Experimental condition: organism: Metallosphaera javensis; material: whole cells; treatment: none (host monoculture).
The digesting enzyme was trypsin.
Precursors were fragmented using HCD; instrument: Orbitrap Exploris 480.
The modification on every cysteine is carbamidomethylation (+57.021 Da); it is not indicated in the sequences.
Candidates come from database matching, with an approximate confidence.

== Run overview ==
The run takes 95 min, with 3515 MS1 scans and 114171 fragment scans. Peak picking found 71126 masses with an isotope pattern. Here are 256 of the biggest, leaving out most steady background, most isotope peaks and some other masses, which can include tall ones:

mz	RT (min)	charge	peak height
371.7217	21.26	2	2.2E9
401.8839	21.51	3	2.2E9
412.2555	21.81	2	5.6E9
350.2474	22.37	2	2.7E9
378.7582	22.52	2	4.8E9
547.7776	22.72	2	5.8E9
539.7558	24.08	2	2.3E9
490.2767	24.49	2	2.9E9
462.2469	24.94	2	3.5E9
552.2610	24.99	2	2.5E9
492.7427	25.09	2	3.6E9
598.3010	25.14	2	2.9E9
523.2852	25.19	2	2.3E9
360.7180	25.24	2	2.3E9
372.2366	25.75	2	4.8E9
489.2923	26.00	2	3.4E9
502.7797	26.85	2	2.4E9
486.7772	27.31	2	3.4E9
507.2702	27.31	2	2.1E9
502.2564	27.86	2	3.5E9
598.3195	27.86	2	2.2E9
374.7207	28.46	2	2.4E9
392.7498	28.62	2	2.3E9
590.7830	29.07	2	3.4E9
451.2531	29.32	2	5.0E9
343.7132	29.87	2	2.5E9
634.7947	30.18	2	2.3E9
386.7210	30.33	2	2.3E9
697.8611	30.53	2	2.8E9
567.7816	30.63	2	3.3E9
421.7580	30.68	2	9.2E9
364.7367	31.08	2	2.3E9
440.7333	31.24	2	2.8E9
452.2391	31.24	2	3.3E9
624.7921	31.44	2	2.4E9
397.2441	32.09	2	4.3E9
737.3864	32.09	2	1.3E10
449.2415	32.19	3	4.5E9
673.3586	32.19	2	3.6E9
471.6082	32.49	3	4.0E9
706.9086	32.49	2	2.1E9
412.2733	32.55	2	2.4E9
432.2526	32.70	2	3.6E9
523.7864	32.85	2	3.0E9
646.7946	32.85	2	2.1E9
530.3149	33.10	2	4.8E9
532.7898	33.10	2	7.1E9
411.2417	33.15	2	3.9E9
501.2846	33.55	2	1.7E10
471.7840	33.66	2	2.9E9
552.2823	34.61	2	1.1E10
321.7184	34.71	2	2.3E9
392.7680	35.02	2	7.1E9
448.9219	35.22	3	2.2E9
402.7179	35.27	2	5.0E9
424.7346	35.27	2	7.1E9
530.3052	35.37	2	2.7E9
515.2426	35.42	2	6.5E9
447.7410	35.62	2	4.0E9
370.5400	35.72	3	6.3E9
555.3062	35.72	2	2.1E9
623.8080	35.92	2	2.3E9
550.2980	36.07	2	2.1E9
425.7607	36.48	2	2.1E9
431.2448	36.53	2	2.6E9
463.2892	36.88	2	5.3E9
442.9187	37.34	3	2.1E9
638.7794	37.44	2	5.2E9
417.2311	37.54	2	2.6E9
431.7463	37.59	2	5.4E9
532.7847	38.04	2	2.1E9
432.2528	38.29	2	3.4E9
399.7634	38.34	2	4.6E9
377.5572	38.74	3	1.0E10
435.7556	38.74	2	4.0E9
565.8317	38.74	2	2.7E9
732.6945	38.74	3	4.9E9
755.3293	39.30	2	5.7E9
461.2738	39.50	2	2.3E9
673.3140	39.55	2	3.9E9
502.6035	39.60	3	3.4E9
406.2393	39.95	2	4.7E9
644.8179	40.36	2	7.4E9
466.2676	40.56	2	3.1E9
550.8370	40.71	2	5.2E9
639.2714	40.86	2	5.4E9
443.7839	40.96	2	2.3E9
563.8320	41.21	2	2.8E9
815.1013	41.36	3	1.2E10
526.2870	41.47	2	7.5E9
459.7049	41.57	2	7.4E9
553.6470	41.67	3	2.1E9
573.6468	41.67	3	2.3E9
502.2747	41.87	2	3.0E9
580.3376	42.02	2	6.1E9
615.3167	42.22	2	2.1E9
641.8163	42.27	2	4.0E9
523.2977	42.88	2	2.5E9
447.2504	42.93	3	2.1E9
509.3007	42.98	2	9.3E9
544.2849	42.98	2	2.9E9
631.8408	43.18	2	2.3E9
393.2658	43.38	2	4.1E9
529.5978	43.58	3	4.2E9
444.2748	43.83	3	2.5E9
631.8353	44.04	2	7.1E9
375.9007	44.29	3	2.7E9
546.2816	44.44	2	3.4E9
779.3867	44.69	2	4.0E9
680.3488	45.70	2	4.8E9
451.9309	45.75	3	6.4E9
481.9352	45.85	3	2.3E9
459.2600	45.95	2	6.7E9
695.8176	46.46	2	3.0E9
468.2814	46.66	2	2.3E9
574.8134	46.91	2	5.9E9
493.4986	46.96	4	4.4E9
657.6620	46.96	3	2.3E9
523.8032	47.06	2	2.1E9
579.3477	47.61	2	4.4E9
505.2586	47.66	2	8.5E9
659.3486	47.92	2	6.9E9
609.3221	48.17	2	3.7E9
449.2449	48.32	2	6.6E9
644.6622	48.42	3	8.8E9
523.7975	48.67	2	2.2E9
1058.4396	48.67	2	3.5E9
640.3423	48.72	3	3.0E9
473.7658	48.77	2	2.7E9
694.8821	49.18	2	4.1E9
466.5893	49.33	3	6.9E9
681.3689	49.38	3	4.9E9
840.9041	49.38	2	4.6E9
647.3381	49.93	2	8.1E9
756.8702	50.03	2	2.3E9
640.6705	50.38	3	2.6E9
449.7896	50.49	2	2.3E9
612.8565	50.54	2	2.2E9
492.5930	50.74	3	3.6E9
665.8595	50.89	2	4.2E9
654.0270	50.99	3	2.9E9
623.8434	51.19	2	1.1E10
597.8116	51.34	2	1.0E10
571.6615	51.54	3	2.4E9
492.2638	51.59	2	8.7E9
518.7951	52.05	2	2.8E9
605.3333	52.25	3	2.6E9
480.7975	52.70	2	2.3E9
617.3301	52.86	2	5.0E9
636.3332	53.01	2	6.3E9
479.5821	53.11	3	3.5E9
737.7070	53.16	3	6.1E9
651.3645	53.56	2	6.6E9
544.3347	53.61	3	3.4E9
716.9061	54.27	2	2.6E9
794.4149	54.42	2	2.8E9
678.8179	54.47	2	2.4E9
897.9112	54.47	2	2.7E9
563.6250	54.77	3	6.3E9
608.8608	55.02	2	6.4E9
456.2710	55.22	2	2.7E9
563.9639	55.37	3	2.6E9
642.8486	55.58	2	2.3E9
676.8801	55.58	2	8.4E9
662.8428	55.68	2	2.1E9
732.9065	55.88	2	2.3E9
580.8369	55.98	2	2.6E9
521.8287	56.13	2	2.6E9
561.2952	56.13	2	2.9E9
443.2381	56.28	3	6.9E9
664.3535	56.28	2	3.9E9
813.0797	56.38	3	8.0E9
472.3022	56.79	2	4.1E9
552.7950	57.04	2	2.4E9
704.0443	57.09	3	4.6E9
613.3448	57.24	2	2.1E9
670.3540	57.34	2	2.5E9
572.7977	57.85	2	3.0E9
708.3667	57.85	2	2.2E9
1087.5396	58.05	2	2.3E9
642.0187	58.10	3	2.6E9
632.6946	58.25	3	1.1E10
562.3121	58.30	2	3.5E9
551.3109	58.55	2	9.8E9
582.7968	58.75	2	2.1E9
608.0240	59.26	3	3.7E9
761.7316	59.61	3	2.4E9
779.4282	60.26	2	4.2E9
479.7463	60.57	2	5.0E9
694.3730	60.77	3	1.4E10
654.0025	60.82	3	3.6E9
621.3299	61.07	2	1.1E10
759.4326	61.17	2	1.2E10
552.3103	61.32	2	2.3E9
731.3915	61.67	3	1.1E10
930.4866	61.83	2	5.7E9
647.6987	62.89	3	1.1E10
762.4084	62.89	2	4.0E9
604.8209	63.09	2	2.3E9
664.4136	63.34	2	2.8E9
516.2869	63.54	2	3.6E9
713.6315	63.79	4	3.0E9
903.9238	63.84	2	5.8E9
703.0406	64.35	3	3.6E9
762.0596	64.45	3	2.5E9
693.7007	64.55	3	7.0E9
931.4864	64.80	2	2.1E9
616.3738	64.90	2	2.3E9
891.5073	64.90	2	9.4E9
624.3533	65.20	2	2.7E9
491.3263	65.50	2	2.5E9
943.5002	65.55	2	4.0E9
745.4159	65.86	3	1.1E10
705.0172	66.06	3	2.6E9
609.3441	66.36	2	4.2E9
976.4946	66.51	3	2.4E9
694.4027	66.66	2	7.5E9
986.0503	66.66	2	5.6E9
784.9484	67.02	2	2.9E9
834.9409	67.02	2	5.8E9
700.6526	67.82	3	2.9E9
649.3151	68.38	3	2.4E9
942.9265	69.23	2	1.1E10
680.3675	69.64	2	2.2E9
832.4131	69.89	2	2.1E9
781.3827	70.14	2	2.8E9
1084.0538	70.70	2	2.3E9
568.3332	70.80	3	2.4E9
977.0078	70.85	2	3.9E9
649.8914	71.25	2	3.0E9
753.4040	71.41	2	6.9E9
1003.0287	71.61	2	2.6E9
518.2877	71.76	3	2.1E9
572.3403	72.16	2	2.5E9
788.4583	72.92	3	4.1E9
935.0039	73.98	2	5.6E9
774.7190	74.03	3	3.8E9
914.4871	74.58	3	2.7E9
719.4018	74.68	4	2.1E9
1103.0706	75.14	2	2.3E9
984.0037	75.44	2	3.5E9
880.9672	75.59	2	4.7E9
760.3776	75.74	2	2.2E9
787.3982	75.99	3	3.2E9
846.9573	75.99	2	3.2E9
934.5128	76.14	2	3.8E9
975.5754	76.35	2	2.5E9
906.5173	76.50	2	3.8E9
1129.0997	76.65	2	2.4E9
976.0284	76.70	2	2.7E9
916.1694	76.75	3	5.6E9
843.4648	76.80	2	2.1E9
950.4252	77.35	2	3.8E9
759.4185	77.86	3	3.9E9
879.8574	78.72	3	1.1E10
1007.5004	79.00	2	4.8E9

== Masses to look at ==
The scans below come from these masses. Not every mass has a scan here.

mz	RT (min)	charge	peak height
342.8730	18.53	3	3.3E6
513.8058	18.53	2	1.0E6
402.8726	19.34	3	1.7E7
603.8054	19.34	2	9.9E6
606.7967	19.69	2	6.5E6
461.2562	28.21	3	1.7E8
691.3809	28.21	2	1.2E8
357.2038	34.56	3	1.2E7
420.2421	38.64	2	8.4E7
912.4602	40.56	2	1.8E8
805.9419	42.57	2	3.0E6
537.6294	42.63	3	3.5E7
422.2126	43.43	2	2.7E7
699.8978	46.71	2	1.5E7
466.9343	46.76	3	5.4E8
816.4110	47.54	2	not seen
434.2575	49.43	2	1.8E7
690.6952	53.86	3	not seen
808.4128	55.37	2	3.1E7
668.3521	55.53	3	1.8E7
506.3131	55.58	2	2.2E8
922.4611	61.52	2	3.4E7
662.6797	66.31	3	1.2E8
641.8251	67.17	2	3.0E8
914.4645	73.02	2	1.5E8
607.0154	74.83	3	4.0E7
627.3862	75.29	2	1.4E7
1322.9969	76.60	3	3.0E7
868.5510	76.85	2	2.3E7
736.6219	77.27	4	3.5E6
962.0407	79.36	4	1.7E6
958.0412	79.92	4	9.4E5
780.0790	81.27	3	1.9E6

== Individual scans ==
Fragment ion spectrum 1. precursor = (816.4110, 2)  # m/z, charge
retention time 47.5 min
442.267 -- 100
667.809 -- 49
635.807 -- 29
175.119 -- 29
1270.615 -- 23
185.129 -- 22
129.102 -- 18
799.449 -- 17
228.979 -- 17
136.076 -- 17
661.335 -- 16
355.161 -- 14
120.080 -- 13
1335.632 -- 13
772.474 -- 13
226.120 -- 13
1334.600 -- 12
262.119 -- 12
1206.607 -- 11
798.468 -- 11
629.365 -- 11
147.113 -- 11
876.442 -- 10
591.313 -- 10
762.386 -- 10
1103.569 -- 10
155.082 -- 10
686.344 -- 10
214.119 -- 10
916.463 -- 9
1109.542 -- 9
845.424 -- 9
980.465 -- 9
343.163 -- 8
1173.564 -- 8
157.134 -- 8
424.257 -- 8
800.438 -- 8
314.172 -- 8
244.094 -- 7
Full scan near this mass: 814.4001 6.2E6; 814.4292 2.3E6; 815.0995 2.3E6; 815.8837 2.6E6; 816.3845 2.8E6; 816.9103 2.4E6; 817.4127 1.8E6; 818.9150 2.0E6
Ion assignments:
* 157.13 = a2
* 175.12 = y1
* 185.13 = b2
* 226.12 = PGA internal
* 355.16 = PGAE internal
* 635.81 = y12-CH4SO(2+)
* 661.34 = y5
* 667.81 = y12(2+)
* 762.39 = y6
* 916.46 = y8-CH4SO
* 980.47 = y8
* 1173.56 = y11-CH4SO
* 1270.62 = y12-CH4SO
* 1334.60 = y12
Leading candidate: LAIPGAESMTPEM[Oxidation]LR (prob. 90%)

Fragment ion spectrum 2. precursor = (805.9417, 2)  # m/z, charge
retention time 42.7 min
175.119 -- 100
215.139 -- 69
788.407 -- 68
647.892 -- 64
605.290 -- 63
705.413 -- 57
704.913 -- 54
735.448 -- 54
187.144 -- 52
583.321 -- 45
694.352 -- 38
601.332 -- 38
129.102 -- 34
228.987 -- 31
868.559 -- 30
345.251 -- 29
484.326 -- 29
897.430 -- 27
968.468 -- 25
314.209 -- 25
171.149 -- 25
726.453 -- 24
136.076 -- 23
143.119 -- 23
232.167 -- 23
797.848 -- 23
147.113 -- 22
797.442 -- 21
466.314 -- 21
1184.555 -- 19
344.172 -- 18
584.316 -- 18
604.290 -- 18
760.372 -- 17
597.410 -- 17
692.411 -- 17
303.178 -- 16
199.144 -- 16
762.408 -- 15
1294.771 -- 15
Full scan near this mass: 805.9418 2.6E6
Ion assignments: no ion series assigned
Leading candidate: unassigned

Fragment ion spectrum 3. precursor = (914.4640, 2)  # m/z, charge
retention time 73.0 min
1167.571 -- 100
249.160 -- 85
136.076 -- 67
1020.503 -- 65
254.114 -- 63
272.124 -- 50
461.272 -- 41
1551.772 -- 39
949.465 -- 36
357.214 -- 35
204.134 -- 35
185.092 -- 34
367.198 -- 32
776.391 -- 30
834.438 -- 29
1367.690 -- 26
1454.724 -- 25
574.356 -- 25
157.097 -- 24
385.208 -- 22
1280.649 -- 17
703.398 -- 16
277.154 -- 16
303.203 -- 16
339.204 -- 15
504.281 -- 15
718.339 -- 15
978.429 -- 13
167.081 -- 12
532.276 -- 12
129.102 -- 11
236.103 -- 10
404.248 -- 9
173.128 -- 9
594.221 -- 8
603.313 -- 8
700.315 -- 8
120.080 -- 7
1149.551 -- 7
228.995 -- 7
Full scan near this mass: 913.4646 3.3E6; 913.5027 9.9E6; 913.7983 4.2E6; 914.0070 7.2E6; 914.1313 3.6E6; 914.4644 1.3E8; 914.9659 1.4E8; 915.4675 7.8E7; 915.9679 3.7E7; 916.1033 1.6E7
Ion assignments:
* 120.08 = imm(F)
* 129.10 = y1-H2O
* 136.08 = imm(Y)
* 157.10 = VG internal
* 167.08 = PS-H2O internal
* 185.09 = PS internal
* 204.13 = y2
* 249.16 = a2
* 254.11 = PSS-H2O internal
* 272.12 = PSS internal
* 277.15 = b2
* 303.20 = y3
* 385.21 = IPSS internal
* 404.25 = y4
* 461.27 = y5
* 532.28 = PSSIF internal
* 574.36 = y6
* 603.31 = PSSIFA internal
* 703.40 = y7
* 776.39 = y15(2+)
* 834.44 = y8
* 949.47 = y9
* 1020.50 = y10
* 1149.55 = y11-H2O
* 1167.57 = y11
* 1280.65 = y12
* 1367.69 = y13
* 1454.72 = y14
* 1551.77 = y15
Leading candidate: YIPSSIFADMEIGTVGK (prob. 99%)

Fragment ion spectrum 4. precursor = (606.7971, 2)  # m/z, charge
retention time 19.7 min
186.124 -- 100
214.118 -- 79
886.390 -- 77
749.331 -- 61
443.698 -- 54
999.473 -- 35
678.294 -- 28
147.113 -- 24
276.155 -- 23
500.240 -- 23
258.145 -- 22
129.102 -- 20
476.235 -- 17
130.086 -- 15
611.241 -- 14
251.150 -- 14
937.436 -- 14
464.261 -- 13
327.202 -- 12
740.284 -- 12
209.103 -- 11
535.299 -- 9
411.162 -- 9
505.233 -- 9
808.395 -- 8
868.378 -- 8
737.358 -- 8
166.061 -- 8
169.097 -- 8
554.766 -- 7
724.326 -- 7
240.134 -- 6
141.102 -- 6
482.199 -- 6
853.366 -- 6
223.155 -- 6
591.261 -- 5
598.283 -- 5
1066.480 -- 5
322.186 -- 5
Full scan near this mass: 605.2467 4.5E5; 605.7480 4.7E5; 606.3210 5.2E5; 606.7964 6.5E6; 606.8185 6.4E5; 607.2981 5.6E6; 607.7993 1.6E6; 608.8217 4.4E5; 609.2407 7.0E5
Ion assignments:
* 129.10 = y1-H2O
* 130.09 = y1-NH3
* 147.11 = y1
* 186.12 = a2
* 209.10 = HA internal
* 214.12 = b2
* 223.16 = IH-CO internal
* 251.15 = IH internal
* 258.15 = y2-H2O
* 276.16 = y2
* 322.19 = IHA internal
* 327.20 = b3
* 411.16 = HASD internal
* 443.70 = y8(2+)
* 464.26 = b4
* 476.24 = y4
* 500.24 = y9(2+)
* 535.30 = b5
* 591.26 = y5
* 598.28 = p-NH3(2+)
* 678.29 = y6
* 737.36 = b7
* 749.33 = y7
* 808.40 = b8
* 868.38 = y8-H2O
* 886.39 = y8
* 937.44 = b9
* 999.47 = y9
* 1066.48 = b10
Leading candidate: NVIHASDAEEK (prob. 99%)

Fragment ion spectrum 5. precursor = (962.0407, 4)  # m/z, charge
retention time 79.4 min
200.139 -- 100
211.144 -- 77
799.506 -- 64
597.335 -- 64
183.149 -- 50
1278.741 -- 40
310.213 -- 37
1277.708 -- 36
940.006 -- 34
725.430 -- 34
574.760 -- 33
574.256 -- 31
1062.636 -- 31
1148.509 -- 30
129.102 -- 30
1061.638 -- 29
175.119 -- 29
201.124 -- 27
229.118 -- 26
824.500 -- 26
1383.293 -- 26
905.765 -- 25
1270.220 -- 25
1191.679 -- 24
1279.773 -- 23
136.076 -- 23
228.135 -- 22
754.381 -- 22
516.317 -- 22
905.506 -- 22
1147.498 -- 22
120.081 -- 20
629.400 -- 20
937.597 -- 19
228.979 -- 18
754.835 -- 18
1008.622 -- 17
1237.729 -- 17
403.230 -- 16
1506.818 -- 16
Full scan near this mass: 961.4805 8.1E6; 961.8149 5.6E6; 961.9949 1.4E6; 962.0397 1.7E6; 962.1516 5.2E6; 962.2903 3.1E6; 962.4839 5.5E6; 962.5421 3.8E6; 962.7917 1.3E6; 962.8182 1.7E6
Ion assignments: no ion series assigned
Leading candidate: none found

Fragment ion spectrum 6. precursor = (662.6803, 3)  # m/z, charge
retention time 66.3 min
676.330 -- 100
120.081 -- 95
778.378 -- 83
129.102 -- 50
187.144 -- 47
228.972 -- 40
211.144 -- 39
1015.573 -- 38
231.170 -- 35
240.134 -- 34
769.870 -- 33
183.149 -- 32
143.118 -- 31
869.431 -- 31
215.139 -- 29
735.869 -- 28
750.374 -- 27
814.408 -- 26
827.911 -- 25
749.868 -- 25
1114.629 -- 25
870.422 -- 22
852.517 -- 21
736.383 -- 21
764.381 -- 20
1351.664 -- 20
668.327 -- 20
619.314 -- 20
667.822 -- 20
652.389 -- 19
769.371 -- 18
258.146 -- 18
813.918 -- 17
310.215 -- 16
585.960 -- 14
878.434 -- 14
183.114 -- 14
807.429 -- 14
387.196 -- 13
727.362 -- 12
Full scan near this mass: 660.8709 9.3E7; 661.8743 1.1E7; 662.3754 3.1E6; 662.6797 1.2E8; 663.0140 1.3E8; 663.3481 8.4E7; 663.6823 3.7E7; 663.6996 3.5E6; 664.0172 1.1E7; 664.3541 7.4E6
Ion assignments:
* 120.08 = imm(F)
* 187.14 = LT-CO internal
* 215.14 = LT internal
* 231.17 = y2
* 240.13 = b2-H2O
* 258.15 = b2
* 619.31 = b10(2+)
* 667.82 = b11-NH3(2+)
* 668.33 = b11-NH3(2+) isotope
* 676.33 = b11(2+)
* 749.87 = b12(2+)
* 750.37 = b12(2+) isotope
* 769.37 = b13-H2O(2+)
* 769.87 = b13-NH3(2+)
* 778.38 = b13(2+)
* 827.91 = b14(2+)
* 869.43 = b15-H2O(2+)
* 878.43 = b15(2+)
* 1351.66 = b11
Leading candidate: KEEAM[Oxidation]K[Methyl]FLTENFGVTIV (prob. 25%) / KEEAM[Oxidation]KFLTE[Methyl]NFGVTIV (prob. 10%)
These differ only in where the modification sits.

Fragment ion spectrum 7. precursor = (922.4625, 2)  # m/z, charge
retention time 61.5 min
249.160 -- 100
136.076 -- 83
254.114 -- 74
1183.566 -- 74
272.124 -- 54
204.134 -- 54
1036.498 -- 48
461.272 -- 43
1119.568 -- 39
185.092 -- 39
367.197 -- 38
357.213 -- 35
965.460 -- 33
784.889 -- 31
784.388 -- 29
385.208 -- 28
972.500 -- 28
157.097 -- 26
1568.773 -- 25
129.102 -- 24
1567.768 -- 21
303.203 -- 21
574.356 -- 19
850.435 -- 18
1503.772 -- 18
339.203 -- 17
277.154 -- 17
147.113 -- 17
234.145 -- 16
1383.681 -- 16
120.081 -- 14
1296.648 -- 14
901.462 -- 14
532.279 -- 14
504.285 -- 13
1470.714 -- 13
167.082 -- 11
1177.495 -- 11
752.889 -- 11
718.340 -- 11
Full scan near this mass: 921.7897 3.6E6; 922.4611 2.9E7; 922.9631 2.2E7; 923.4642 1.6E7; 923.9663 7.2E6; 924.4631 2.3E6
Against scan 3, this peptide measures about 16.00 Da heavier. The peaks in common include scan 3's b2, y2, y3, y5 and y6. Moved by the same mass: that scan's y8 to 850.44, y9 to 965.46, y10 to 1036.50, y11 to 1183.57, y12 to 1296.65.
Ion assignments:
* 120.08 = imm(F)
* 129.10 = y1-H2O
* 136.08 = imm(Y)
* 147.11 = y1
* 157.10 = VG internal
* 167.08 = PS-H2O internal
* 185.09 = PS internal
* 204.13 = y2
* 249.16 = a2
* 254.11 = PSS-H2O internal
* 272.12 = PSS internal
* 277.15 = b2
* 303.20 = y3
* 385.21 = IPSS internal
* 461.27 = y5
* 532.28 = PSSIF internal
* 574.36 = y6
* 784.39 = y15(2+)
* 784.89 = y15(2+) isotope
* 850.44 = y8
* 901.46 = y9-CH4SO
* 965.46 = y9
* 972.50 = y10-CH4SO
* 1036.50 = y10
* 1119.57 = y11-CH4SO
* 1183.57 = y11
* 1296.65 = y12
* 1383.68 = y13
* 1470.71 = y14
* 1503.77 = y15-CH4SO
* 1567.77 = y15
* 1568.77 = y15 isotope
Leading candidate: YIPSSIFADM[Oxidation]EIGTVGK (prob. 99%)

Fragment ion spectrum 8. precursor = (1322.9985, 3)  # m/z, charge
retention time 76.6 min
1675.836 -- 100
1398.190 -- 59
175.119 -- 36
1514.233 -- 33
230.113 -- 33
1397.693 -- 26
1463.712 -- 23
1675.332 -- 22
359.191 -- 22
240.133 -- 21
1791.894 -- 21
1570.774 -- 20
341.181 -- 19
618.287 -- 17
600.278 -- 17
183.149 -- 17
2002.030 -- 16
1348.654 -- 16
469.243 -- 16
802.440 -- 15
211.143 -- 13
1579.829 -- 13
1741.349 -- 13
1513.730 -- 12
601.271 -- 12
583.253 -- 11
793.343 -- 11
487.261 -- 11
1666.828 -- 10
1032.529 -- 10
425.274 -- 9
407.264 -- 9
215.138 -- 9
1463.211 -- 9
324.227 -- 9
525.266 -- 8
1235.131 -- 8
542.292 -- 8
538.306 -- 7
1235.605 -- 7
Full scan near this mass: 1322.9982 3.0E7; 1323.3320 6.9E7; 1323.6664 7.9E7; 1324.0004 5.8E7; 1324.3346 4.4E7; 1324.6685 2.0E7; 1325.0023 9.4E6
Ion assignments:
* 175.12 = y1
* 183.15 = PI-CO internal
* 211.14 = PI internal
* 215.14 = IT internal
* 230.11 = TQ internal
* 240.13 = b3-H2O
* 324.23 = PIL internal
* 341.18 = b4-H2O
* 359.19 = b4
* 425.27 = PILT internal
* 469.24 = b5-H2O
* 600.28 = b6-H2O
* 601.27 = b6-NH3
* 618.29 = b6
* 802.44 = y7
* 1032.53 = y9
* 1348.65 = y12-NH3
* 1397.69 = y25(2+)
* 1398.19 = y25(2+) isotope
* 1463.21 = y26(2+)
* 1463.71 = y26(2+) isotope
* 1513.73 = y27(2+)
* 1514.23 = y27(2+) isotope
* 1579.83 = y14
* 1666.83 = b31-H2O(2+)
* 1675.33 = y30(2+)
* 1675.84 = b31(2+)
* 1791.89 = y16
* 2002.03 = y18
Leading candidate: GSITQMPILTMPNDDITHPIPDLTGYITEGQITLDR (prob. 90%)

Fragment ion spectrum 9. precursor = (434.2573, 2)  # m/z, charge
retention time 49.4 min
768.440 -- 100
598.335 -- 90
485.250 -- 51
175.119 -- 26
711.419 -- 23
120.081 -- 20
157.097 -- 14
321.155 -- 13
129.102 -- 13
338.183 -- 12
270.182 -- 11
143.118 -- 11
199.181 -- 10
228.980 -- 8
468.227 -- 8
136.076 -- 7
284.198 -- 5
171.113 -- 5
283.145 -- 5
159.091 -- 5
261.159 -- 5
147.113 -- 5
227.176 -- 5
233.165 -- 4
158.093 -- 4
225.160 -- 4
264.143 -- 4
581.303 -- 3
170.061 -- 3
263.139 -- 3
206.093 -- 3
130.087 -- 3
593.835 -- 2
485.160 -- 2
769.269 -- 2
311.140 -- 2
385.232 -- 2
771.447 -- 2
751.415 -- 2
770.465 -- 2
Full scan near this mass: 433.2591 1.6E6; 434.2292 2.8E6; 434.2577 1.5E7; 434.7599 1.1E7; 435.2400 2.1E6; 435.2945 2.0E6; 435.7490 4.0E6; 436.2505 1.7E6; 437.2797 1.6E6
Ion assignments:
* 120.08 = imm(F)
* 129.10 = a2
* 136.08 = imm(Y)
* 143.12 = GI-CO internal
* 157.10 = b2
* 158.09 = y1-NH3
* 171.11 = GI internal
* 175.12 = y1
* 199.18 = IL-CO internal
* 227.18 = IL internal
* 233.17 = LF-CO internal
* 261.16 = LF internal
* 270.18 = b3
* 283.15 = FY-CO internal
* 284.20 = GIL internal
* 311.14 = FY internal
* 321.16 = y2-NH3
* 338.18 = y2
* 468.23 = y3-NH3
* 485.25 = y3
* 581.30 = y4-NH3
* 598.34 = y4
* 711.42 = y5
* 751.42 = y6-NH3
* 768.44 = y6
Leading candidate: VGILFYR (prob. 99%)

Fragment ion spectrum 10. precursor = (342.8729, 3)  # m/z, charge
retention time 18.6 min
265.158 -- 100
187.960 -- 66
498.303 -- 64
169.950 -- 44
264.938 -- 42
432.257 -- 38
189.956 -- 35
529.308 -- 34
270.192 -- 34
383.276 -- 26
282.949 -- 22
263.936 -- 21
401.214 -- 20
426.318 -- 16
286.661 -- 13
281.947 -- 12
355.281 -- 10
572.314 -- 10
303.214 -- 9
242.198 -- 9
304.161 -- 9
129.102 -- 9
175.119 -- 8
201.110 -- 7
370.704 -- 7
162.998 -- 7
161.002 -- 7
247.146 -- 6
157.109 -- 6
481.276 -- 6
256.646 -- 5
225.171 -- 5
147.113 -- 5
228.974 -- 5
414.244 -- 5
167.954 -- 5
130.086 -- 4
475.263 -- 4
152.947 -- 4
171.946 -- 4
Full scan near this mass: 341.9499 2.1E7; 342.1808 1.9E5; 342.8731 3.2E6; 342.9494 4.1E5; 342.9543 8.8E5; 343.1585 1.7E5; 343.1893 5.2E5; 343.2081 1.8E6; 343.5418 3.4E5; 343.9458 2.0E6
Ion assignments:
* 129.10 = y1-H2O
* 130.09 = y1-NH3
* 147.11 = y1
* 242.20 = a2
* 256.65 = y4-NH3(2+)
* 265.16 = y4(2+)
* 270.19 = b2
* 303.21 = y2
* 355.28 = a3
* 370.70 = y6-NH3(2+)
* 383.28 = b3
* 414.24 = y3-H2O
* 432.26 = y3
* 481.28 = b4-NH3
* 498.30 = b4
* 529.31 = y4
Leading candidate: RLLDPERK (prob. 99%)

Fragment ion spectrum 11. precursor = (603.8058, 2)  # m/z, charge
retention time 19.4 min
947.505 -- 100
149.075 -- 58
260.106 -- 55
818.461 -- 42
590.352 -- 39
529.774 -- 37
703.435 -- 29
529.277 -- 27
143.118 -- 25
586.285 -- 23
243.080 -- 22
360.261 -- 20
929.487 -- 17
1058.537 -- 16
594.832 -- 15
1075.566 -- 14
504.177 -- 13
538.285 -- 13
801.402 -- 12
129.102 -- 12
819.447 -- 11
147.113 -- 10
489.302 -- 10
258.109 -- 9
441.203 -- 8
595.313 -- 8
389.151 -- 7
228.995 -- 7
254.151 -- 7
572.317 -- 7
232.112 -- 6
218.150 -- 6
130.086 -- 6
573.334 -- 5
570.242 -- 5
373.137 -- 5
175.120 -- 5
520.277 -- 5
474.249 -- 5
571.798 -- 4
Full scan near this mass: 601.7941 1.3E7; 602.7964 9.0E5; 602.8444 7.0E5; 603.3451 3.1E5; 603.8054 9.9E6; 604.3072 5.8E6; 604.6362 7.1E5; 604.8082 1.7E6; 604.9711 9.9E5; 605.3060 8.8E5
Ion assignments:
* 129.10 = y1-H2O
* 130.09 = y1-NH3
* 147.11 = y1
* 218.15 = y2
* 232.11 = a2
* 243.08 = b2-NH3
* 258.11 = QE internal
* 260.11 = b2
* 360.26 = y3
* 373.14 = QED internal
* 389.15 = b3
* 489.30 = y4
* 504.18 = b4
* 529.28 = y9-H2O(2+)
* 529.77 = y9-NH3(2+)
* 538.29 = y9(2+)
* 590.35 = y5
* 703.44 = y6
* 818.46 = y7
* 929.49 = y8-H2O
* 947.51 = y8
* 1058.54 = y9-NH3
* 1075.57 = y9
Leading candidate: MQEDITEK[Methyl]AK (prob. 90%)

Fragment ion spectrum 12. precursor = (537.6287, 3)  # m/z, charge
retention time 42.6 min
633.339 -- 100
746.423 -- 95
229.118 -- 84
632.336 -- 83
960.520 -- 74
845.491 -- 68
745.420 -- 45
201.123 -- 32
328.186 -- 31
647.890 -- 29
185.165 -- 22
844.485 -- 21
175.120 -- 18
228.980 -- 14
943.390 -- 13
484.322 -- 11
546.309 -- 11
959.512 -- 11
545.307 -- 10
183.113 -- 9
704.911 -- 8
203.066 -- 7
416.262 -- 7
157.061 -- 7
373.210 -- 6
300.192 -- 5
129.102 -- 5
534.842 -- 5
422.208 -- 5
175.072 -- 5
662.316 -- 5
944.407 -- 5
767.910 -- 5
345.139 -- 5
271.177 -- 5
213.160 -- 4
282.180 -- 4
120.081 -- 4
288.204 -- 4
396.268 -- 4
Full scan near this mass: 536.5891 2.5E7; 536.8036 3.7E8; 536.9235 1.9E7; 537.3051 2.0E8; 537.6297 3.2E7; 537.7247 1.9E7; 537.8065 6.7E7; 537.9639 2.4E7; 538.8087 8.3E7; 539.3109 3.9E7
Ion assignments: no ion series assigned
Leading candidate: no confident match

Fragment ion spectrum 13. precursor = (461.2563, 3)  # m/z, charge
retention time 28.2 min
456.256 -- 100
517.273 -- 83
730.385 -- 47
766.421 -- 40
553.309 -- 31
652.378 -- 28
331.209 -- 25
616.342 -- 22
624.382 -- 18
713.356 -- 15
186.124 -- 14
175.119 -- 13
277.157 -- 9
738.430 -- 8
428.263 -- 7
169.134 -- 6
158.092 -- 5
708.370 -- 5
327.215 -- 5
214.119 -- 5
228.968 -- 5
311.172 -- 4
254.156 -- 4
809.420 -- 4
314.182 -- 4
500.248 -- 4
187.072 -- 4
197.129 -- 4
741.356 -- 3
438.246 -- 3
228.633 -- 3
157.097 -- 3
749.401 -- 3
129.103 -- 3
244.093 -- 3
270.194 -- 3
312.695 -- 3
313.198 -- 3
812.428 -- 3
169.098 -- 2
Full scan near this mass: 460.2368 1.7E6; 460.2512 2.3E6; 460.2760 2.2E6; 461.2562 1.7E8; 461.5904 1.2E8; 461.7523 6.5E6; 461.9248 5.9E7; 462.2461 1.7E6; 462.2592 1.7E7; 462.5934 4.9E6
Ion assignments:
* 129.10 = VG-CO internal
* 157.10 = VG internal
* 158.09 = y1-NH3
* 169.13 = PV-CO internal
* 175.12 = y1
* 186.12 = VN-CO internal
* 187.07 = GE internal
* 197.13 = PV internal
* 214.12 = VN internal
* 228.63 = b4(2+)
* 244.09 = GEG internal
* 270.19 = b2
* 277.16 = b5(2+)
* 311.17 = PVN internal
* 313.20 = y3-H2O
* 314.18 = y3-NH3
* 327.22 = b3
* 331.21 = y3
* 428.26 = a4
* 438.25 = b4-H2O
* 456.26 = b4
* 500.25 = y5-NH3
* 517.27 = y5
* 553.31 = b5
* 616.34 = y6
* 624.38 = a6
* 652.38 = b6
* 713.36 = y7-NH3
* 730.39 = y7
* 738.43 = a7
* 749.40 = b7-NH3
* 766.42 = b7
* 812.43 = y8-NH3
Leading candidate: RLGEPVNVGEGVR (prob. 99%)

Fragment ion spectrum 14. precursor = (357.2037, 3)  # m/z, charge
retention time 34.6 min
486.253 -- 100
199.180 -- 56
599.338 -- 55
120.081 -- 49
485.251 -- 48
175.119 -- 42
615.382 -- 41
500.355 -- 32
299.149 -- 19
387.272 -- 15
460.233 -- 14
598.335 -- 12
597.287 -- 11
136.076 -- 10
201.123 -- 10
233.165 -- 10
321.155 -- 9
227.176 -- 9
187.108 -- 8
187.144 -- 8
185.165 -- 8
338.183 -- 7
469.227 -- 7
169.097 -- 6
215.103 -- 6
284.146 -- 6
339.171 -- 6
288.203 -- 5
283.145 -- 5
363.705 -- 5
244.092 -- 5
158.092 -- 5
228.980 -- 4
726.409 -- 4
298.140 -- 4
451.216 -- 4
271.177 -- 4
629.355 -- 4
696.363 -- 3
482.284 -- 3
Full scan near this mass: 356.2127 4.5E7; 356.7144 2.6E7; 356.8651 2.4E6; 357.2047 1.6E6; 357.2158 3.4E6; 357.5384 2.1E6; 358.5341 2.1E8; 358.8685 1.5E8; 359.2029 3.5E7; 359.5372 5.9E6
Ion assignments:
* 120.08 = imm(F)
* 158.09 = y1-NH3
* 175.12 = y1
* 233.17 = a2
* 299.15 = y5(2+)
* 460.23 = y4
* 597.29 = y5
* 696.36 = y6
Leading candidate: FILVHGPMR (prob. 99%)

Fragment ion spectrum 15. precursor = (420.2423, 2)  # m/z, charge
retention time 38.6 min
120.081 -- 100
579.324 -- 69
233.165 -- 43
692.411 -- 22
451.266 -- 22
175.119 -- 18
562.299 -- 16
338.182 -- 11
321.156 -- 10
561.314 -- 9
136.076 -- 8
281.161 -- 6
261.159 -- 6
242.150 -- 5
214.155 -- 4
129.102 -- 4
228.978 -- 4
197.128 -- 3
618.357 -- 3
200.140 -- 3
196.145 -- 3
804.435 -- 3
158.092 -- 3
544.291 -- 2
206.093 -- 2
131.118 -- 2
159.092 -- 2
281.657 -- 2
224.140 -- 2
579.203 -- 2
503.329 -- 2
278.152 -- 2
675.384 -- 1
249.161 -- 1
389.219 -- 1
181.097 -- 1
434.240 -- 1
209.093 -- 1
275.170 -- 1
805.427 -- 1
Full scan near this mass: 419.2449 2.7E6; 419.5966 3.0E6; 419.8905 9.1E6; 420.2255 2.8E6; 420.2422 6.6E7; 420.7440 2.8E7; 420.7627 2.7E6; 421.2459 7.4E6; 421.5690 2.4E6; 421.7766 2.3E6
Ion assignments: no ion series assigned
Leading candidate: unassigned

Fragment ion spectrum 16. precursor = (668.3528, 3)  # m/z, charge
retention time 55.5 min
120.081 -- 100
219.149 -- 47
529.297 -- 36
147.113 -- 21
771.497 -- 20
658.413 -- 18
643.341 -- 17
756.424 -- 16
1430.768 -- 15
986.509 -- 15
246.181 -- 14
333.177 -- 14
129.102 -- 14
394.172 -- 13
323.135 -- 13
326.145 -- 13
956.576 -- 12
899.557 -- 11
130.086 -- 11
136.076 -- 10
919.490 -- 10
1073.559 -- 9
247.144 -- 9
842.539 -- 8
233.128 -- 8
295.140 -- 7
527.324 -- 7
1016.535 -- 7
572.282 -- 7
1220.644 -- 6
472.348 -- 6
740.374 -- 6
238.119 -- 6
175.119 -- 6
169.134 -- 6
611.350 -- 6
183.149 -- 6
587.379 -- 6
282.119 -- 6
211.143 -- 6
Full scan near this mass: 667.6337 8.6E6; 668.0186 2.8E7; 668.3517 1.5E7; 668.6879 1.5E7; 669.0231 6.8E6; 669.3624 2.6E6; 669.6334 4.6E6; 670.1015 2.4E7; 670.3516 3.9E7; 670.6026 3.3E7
Ion assignments:
* 120.08 = imm(F)
* 129.10 = y1-H2O
* 130.09 = y1-NH3
* 136.08 = imm(Y)
* 147.11 = y1
* 183.15 = PL-CO internal
* 211.14 = PL internal
* 219.15 = a2
* 247.14 = b2
* 326.15 = STH internal
* 333.18 = y3
* 529.30 = y5
* 572.28 = b5
* 643.34 = y6
* 756.42 = y7
* 919.49 = y8
* 986.51 = b9
* 1016.54 = y9
* 1073.56 = y10
* 1430.77 = y13
Leading candidate: FVSTHPLFGPYLNPVGEK with an M+1 precursor (prob. 99%)

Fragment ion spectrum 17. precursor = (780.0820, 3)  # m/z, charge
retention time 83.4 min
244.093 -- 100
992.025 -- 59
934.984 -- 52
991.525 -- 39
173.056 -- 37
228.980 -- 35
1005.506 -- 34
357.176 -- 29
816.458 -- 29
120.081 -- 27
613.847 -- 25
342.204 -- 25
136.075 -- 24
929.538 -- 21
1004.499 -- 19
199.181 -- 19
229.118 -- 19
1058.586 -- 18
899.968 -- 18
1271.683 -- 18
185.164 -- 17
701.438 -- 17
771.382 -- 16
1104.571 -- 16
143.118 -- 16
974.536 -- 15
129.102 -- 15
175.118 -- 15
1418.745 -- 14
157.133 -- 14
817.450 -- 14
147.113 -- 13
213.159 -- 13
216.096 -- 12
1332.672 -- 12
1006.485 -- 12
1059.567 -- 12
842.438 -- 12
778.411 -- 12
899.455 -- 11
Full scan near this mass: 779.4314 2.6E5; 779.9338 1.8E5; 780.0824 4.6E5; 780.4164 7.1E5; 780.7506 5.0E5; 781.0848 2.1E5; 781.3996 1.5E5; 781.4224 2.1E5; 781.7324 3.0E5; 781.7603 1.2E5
Ion assignments: no ion series assigned
Leading candidate: no confident match

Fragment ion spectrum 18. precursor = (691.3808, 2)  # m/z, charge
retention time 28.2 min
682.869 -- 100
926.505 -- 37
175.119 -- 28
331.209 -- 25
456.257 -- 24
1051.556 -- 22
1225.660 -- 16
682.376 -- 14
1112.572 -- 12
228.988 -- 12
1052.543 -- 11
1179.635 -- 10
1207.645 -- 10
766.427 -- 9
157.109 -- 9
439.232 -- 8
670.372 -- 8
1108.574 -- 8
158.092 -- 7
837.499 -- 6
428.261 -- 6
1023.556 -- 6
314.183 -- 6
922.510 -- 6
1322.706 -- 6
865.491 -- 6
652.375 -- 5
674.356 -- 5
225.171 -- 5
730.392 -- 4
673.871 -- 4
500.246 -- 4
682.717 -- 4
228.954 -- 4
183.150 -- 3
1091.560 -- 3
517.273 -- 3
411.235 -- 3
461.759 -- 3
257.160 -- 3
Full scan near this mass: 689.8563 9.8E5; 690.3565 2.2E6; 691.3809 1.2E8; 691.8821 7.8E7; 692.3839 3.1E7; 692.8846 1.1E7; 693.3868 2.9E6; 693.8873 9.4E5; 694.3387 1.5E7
The same neutral mass as scan 13, in a different charge state and at about the same time. Shared peaks include that scan's b4, b6, b7, y1, y3, y5 and y7.
Ion assignments:
* 157.11 = y1-H2O
* 158.09 = y1-NH3
* 175.12 = y1
* 257.16 = y2-NH3
* 314.18 = y3-NH3
* 331.21 = y3
* 428.26 = a4
* 439.23 = b4-NH3
* 456.26 = b4
* 461.76 = b9(2+)
* 500.25 = y5-NH3
* 517.27 = y5
* 652.38 = b6
* 682.38 = p-H2O(2+)
* 682.87 = p-NH3(2+)
* 730.39 = y7
* 766.43 = b7
* 837.50 = a8
* 865.49 = b8
* 922.51 = b9
* 926.51 = y9
* 1023.56 = a10
* 1051.56 = b10
* 1108.57 = b11
* 1112.57 = y11
* 1207.65 = b12
* 1225.66 = y12
Leading candidate: RLGEPVNVGEGVR (prob. 99%)

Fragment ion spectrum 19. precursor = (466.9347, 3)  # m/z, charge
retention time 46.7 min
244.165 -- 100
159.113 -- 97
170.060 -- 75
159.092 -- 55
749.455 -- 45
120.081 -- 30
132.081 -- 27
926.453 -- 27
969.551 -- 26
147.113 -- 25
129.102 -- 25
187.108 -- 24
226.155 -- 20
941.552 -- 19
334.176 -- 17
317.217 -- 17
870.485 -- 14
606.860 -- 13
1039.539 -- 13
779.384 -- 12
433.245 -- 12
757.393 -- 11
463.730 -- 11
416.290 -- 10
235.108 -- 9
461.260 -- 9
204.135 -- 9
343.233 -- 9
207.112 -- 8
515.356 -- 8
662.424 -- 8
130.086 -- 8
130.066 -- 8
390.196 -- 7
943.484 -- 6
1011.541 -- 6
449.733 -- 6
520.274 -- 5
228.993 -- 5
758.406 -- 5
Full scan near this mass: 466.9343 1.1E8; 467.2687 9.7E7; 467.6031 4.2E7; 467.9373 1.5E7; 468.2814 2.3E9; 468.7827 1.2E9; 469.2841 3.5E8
Ion assignments:
* 120.08 = imm(F)
* 129.10 = y1-H2O
* 130.09 = y1-NH3
* 147.11 = y1
* 159.09 = imm(W)
* 226.16 = y2-H2O
* 244.17 = y2
* 343.23 = y3
* 390.20 = b7-NH3(2+)
* 461.26 = p-NH3(3+)
* 463.73 = b8-NH3(2+)
* 520.27 = b9-NH3(2+)
* 606.86 = y11(2+)
* 779.38 = b7-NH3
* 926.45 = b8-NH3
* 943.48 = b8
* 1039.54 = b9-NH3
Leading candidate: WGERPVAFIVPK (prob. 90%)

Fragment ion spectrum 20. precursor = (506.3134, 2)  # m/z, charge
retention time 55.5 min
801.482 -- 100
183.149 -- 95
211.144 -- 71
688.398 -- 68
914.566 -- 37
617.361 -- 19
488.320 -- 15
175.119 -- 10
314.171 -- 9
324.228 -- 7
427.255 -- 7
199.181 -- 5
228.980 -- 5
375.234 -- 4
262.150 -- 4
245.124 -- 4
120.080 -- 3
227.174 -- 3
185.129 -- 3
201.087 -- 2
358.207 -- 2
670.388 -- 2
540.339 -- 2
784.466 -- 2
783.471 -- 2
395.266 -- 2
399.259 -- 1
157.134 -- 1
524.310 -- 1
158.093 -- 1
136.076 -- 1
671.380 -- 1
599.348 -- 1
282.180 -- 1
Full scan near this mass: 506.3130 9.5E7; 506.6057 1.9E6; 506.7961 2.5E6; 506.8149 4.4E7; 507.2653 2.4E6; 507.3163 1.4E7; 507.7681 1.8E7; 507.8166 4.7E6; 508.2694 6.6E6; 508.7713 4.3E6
Ion assignments: no ion series assigned
Leading candidate: no peptide assigned

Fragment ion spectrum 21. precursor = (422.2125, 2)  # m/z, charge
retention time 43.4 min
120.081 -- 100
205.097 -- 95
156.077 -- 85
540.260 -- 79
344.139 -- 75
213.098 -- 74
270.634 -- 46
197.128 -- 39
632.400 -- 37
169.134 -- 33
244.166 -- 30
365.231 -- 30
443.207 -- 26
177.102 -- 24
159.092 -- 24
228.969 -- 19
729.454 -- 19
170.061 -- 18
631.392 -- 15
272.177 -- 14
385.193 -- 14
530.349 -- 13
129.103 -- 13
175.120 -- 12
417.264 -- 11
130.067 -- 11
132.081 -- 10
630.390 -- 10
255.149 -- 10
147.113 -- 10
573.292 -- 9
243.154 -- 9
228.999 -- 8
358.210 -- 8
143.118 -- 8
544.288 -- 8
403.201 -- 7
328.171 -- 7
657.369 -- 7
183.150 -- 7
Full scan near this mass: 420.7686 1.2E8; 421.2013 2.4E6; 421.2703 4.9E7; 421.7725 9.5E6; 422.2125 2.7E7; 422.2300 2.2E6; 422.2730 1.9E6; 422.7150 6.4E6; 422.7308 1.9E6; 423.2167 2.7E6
Ion assignments:
* 120.08 = imm(F)
* 156.08 = y1
* 169.13 = VP-CO internal
* 177.10 = a2
* 197.13 = VP internal
* 205.10 = b2
* 213.10 = y2
* 270.63 = y5(2+)
* 328.17 = PVM internal
* 344.14 = y3
* 385.19 = PVMG internal
* 443.21 = y4
* 540.26 = y5
Leading candidate: FGVPVMGH (prob. 99%)

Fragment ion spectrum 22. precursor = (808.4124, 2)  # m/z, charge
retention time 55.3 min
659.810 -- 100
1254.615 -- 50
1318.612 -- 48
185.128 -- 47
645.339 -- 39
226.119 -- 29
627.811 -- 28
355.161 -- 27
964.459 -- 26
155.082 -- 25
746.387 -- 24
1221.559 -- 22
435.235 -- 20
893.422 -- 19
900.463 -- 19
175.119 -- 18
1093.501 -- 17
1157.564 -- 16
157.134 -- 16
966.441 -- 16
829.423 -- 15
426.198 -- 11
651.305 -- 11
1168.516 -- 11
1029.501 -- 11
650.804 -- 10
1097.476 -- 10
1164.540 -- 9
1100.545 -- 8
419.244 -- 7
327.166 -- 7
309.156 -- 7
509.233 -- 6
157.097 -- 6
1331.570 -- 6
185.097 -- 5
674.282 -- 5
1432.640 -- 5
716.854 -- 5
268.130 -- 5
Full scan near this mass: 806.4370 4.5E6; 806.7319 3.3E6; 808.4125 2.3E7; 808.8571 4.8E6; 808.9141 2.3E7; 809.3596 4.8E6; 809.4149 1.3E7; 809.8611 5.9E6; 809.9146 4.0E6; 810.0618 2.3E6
Against scan 1, this peptide measures about 16.00 Da lighter. Recurring here: that scan's b2 and y1. Moved by the same mass, divided by the ion's charge: that scan's y5 to 645.34, y6 to 746.39, y8 to 964.46, y12 to 1318.61, y12(2+) to 659.81.
Ion assignments:
* 155.08 = PG internal
* 157.13 = a2
* 175.12 = y1
* 185.13 = b2
* 226.12 = PGA internal
* 355.16 = PGAE internal
* 419.24 = y3
* 645.34 = y5
* 650.80 = y12-H2O(2+)
* 651.31 = y12-H2O(2+) isotope
* 659.81 = y12(2+)
* 746.39 = y6
* 964.46 = y8
* 1093.50 = y9
* 1164.54 = y10
* 1221.56 = y11
* 1318.61 = y12
Leading candidate: LAIPGAESMTPEMLR (prob. 99%)
Apparently also in the isolation window: SPTYAMGMLDDPYR/2 at m/z 808.86, with y3 435.24, y8 966.44, y9 1097.48, y10 1168.52, y11 1331.57

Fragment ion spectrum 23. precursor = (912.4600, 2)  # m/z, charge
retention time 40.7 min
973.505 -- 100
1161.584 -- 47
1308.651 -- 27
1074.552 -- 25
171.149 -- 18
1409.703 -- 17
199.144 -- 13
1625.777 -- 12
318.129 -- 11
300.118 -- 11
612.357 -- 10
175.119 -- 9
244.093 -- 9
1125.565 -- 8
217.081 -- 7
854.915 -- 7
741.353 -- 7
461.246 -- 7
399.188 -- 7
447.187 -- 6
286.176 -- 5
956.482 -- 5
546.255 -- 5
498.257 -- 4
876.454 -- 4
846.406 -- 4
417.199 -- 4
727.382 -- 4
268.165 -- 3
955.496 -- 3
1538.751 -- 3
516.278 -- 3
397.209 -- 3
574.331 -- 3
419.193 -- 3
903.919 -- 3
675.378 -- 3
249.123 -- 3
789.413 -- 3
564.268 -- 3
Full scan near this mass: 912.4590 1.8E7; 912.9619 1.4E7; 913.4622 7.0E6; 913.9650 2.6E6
Ion assignments:
* 175.12 = y1
* 217.08 = SE internal
* 417.20 = ISES internal
* 461.25 = y4
* 498.26 = b5-H2O
* 574.33 = y5
* 675.38 = y6
* 789.41 = y7
* 876.45 = y8
* 955.50 = y9-H2O
* 956.48 = y9-NH3
* 973.51 = y9
* 1074.55 = y10
* 1161.58 = y11
* 1308.65 = y12
Leading candidate: VISESFSTPSNTLSQAR (prob. 99%)

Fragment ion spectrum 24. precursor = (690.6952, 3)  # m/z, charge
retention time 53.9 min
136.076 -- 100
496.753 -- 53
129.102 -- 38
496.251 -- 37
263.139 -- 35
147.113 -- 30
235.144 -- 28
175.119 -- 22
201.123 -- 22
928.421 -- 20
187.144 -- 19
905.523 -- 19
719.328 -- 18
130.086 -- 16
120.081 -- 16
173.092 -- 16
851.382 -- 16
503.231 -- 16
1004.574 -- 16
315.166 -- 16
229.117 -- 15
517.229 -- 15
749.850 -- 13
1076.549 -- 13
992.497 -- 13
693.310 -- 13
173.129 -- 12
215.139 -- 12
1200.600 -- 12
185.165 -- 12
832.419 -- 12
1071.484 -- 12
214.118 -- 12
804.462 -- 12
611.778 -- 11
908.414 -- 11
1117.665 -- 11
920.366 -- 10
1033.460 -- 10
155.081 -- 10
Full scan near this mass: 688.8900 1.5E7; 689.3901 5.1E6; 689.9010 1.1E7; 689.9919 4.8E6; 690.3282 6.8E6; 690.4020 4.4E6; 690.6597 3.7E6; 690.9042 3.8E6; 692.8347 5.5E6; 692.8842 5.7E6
Ion assignments: no ion series assigned
Leading candidate: no confident match

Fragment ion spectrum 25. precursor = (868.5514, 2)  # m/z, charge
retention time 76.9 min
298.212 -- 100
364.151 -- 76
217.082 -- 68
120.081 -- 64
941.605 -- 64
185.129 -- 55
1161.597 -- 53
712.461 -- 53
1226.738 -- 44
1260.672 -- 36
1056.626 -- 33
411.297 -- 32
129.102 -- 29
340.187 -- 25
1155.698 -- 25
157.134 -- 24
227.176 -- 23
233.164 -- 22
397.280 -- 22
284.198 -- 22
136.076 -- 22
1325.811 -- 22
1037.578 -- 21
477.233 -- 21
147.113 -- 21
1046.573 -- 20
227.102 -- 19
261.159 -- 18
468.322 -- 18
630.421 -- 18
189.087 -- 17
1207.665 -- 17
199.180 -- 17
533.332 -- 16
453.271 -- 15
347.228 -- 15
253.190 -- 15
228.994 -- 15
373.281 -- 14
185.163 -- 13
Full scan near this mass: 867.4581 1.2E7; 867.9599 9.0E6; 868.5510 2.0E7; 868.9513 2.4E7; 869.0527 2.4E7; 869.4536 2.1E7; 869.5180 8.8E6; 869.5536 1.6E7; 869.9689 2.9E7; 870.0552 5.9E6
Ion assignments:
* 129.10 = y1-H2O
* 147.11 = y1
* 157.13 = a2
* 185.13 = b2
* 284.20 = LVA internal
* 298.21 = b3
* 373.28 = y3
* 397.28 = LLVA internal
* 411.30 = b4
* 630.42 = y6
* 941.61 = y9
* 1056.63 = y10
* 1155.70 = y11
* 1226.74 = y12
* 1325.81 = y13
Leading candidate: ALLLVAVDPTITGVLIK (prob. 99%)

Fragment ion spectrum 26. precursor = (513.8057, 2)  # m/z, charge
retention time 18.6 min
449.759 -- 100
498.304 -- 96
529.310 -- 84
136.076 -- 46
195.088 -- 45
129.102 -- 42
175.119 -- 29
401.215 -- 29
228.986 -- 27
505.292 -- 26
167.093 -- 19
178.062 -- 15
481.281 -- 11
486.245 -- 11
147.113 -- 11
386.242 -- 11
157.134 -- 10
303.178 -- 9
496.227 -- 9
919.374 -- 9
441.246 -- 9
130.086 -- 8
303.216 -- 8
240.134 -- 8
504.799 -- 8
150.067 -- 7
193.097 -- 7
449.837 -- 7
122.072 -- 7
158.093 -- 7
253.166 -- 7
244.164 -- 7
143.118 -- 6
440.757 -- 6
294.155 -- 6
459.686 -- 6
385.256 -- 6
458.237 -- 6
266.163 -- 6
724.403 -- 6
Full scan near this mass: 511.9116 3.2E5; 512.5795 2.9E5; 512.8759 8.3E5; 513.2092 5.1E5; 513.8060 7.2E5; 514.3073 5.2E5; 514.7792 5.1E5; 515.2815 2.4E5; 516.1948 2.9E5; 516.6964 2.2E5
Same neutral mass as scan 10, in a different charge state and at about the same time. Shared peaks include scan 10's b4, y1, y2 and y4.
Ion assignments:
* 129.10 = y1-H2O
* 130.09 = y1-NH3
* 147.11 = y1
* 253.17 = b2-NH3
* 303.22 = y2
* 440.76 = b7(2+)
* 481.28 = b4-NH3
* 498.30 = b4
* 504.80 = p-H2O(2+)
* 505.29 = p-NH3(2+)
* 529.31 = y4
* 724.40 = b6
Leading candidate: RLLDPERK (prob. 90%)

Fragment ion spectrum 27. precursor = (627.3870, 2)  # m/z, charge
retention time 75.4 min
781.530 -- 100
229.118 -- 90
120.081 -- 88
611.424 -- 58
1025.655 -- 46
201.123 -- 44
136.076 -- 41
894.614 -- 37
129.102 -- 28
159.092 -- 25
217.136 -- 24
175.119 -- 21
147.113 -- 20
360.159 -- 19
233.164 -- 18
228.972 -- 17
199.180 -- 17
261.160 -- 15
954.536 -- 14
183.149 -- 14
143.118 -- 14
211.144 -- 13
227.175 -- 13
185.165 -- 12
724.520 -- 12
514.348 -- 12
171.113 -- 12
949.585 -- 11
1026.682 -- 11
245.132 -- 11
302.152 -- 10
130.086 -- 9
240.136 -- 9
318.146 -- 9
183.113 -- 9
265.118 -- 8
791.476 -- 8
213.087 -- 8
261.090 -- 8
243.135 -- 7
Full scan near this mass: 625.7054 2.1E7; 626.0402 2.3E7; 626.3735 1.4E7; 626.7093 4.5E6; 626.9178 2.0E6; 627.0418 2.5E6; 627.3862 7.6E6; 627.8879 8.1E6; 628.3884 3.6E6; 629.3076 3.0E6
Ion assignments: no ion series assigned
Leading candidate: unknown

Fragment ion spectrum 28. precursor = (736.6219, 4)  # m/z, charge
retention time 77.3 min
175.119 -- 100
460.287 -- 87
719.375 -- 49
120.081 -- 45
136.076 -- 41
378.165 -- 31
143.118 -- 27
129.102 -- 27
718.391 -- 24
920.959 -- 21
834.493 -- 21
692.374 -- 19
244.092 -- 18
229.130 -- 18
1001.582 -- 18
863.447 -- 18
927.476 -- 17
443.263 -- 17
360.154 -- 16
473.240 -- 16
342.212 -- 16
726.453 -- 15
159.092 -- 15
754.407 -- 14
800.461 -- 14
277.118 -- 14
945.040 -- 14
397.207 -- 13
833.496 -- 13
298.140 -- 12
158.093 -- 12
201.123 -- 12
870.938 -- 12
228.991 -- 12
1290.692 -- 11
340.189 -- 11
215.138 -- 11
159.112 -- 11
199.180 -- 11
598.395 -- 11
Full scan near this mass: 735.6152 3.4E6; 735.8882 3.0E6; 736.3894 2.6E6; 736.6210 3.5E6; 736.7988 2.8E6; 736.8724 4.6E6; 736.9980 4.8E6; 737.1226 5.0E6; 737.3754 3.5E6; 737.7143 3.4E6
Ion assignments:
* 120.08 = imm(F)
* 158.09 = y1-NH3
* 175.12 = y1
* 201.12 = b2
* 598.40 = b6
* 726.45 = b7
* 754.41 = y12(2+)
* 863.45 = y14(2+)
* 920.96 = y15(2+)
Leading candidate: TVK[Methyl]ALAQMDMDSMINLMMK[Methyl]FAELQR (prob. 25%) / TVK[Methyl]ALAQMDMDSMINLMMKFAE[Methyl]LQR (prob. 10%)
These differ only in where the modification sits.

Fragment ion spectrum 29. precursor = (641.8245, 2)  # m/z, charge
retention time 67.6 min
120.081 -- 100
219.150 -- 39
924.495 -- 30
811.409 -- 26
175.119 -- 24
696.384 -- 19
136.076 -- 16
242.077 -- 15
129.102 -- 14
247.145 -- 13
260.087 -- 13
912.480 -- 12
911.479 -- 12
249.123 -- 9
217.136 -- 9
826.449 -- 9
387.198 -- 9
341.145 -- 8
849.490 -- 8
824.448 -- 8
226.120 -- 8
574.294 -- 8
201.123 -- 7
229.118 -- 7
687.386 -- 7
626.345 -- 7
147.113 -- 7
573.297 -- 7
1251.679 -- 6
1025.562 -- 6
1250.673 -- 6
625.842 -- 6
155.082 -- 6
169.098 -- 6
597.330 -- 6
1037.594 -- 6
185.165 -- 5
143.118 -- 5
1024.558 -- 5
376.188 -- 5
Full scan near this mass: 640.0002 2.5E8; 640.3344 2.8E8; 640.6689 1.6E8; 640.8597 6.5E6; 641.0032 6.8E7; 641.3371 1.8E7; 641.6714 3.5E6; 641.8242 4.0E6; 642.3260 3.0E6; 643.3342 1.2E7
Ion assignments:
* 120.08 = imm(F)
* 175.12 = y1
* 201.12 = ID-CO internal
* 229.12 = ID internal
* 242.08 = b3-H2O
* 260.09 = b3
* 341.15 = b4-H2O
* 696.38 = y6
* 811.41 = y7
* 924.50 = y8
Leading candidate: DGSVIDGGFFIR (prob. 90%)

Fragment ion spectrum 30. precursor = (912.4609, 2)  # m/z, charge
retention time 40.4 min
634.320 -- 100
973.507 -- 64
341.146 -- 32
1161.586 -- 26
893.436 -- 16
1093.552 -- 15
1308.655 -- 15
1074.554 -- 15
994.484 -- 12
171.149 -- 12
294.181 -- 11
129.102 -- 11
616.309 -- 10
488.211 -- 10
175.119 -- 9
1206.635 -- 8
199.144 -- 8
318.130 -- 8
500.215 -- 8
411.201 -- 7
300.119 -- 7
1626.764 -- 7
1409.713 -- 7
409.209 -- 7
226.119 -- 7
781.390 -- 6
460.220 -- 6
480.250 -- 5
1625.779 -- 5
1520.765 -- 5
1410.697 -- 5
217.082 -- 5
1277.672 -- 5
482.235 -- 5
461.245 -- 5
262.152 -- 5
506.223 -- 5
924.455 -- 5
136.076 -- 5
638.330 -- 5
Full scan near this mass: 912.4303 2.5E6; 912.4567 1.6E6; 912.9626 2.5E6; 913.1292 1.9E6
Same precursor as scan 23 and at about the same time. Shared peaks include scan 23's y1, y4, y9, y10, y11 and y12.
Ion assignments:
* 175.12 = y1
* 461.25 = y4
* 973.51 = y9
* 1074.55 = y10
* 1161.59 = y11
* 1308.66 = y12
Leading candidate: VISESFSTPSNTLSQAR (prob. 90%)

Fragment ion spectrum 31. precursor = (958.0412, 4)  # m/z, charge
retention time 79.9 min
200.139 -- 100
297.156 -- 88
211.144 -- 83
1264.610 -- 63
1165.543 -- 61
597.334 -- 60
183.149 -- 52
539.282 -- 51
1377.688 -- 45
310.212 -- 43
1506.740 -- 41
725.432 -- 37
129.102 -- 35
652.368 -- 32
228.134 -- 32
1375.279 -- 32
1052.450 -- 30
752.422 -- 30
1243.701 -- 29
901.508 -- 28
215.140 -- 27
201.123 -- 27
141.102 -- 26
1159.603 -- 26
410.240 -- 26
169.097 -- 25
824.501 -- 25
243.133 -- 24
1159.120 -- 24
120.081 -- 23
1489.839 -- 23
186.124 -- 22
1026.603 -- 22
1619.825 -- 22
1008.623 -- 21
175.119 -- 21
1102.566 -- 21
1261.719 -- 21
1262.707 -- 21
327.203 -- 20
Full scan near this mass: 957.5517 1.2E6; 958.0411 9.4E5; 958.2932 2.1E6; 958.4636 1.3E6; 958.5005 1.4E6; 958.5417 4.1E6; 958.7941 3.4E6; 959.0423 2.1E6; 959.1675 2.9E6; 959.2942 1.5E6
Ion assignments: no ion series assigned
Leading candidate: no peptide assigned

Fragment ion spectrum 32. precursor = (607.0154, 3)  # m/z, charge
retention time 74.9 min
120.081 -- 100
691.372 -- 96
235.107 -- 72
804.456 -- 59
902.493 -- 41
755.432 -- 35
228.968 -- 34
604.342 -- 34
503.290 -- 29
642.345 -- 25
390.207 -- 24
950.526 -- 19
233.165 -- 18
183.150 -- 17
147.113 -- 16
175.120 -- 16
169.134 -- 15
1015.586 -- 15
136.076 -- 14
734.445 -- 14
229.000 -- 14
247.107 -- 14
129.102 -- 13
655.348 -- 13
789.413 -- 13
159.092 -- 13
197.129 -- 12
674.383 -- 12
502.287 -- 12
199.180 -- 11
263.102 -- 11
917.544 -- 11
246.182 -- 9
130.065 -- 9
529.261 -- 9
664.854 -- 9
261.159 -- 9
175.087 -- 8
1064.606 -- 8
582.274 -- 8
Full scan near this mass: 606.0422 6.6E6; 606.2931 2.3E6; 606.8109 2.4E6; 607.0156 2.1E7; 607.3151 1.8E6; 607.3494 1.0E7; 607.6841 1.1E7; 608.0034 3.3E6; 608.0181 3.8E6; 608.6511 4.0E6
Ion assignments:
* 120.08 = imm(F)
* 175.12 = y1
* 233.17 = IF-CO internal
* 261.16 = IF internal
* 390.21 = y3
* 503.29 = y4
* 529.26 = b5
* 604.34 = y5
* 642.35 = b6
* 691.37 = y6
* 755.43 = b7
* 804.46 = y7
* 902.49 = b8
* 917.54 = y8
* 1015.59 = b9
* 1064.61 = y9
Leading candidate: LDKGDIIFLLSTIQSR (prob. 99%)

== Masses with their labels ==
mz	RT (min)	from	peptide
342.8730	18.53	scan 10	RLLDPERK
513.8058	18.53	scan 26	RLLDPERK
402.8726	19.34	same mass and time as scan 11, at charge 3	MQEDITEK[Methyl]AK
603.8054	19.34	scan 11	MQEDITEK[Methyl]AK
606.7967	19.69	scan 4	NVIHASDAEEK
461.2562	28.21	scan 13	RLGEPVNVGEGVR
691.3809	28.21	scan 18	RLGEPVNVGEGVR
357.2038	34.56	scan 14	FILVHGPMR
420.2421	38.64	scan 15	unknown
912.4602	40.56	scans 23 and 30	VISESFSTPSNTLSQAR
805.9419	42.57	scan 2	unknown
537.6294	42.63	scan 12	unknown
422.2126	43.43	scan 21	FGVPVMGH
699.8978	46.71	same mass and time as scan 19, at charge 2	WGERPVAFIVPK
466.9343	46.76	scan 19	WGERPVAFIVPK
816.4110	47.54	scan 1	LAIPGAESMTPEM[Oxidation]LR
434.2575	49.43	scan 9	VGILFYR
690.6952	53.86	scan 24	unknown
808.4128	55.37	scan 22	LAIPGAESMTPEMLR
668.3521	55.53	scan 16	FVSTHPLFGPYLNPVGEK with an M+1 precursor
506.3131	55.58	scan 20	unknown
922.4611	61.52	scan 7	YIPSSIFADM[Oxidation]EIGTVGK
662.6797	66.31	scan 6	KEEAM[Oxidation]K[Methyl]FLTENFGVTIV (only a guess)
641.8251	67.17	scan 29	DGSVIDGGFFIR
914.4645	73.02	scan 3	YIPSSIFADMEIGTVGK
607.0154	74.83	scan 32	LDKGDIIFLLSTIQSR
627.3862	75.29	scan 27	unknown
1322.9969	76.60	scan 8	GSITQMPILTMPNDDITHPIPDLTGYITEGQITLDR
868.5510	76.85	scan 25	ALLLVAVDPTITGVLIK
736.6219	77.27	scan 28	TVK[Methyl]ALAQMDMDSMINLMMK[Methyl]FAELQR (only a guess)
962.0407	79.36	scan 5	unknown
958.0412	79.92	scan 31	unknown
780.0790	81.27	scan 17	unknown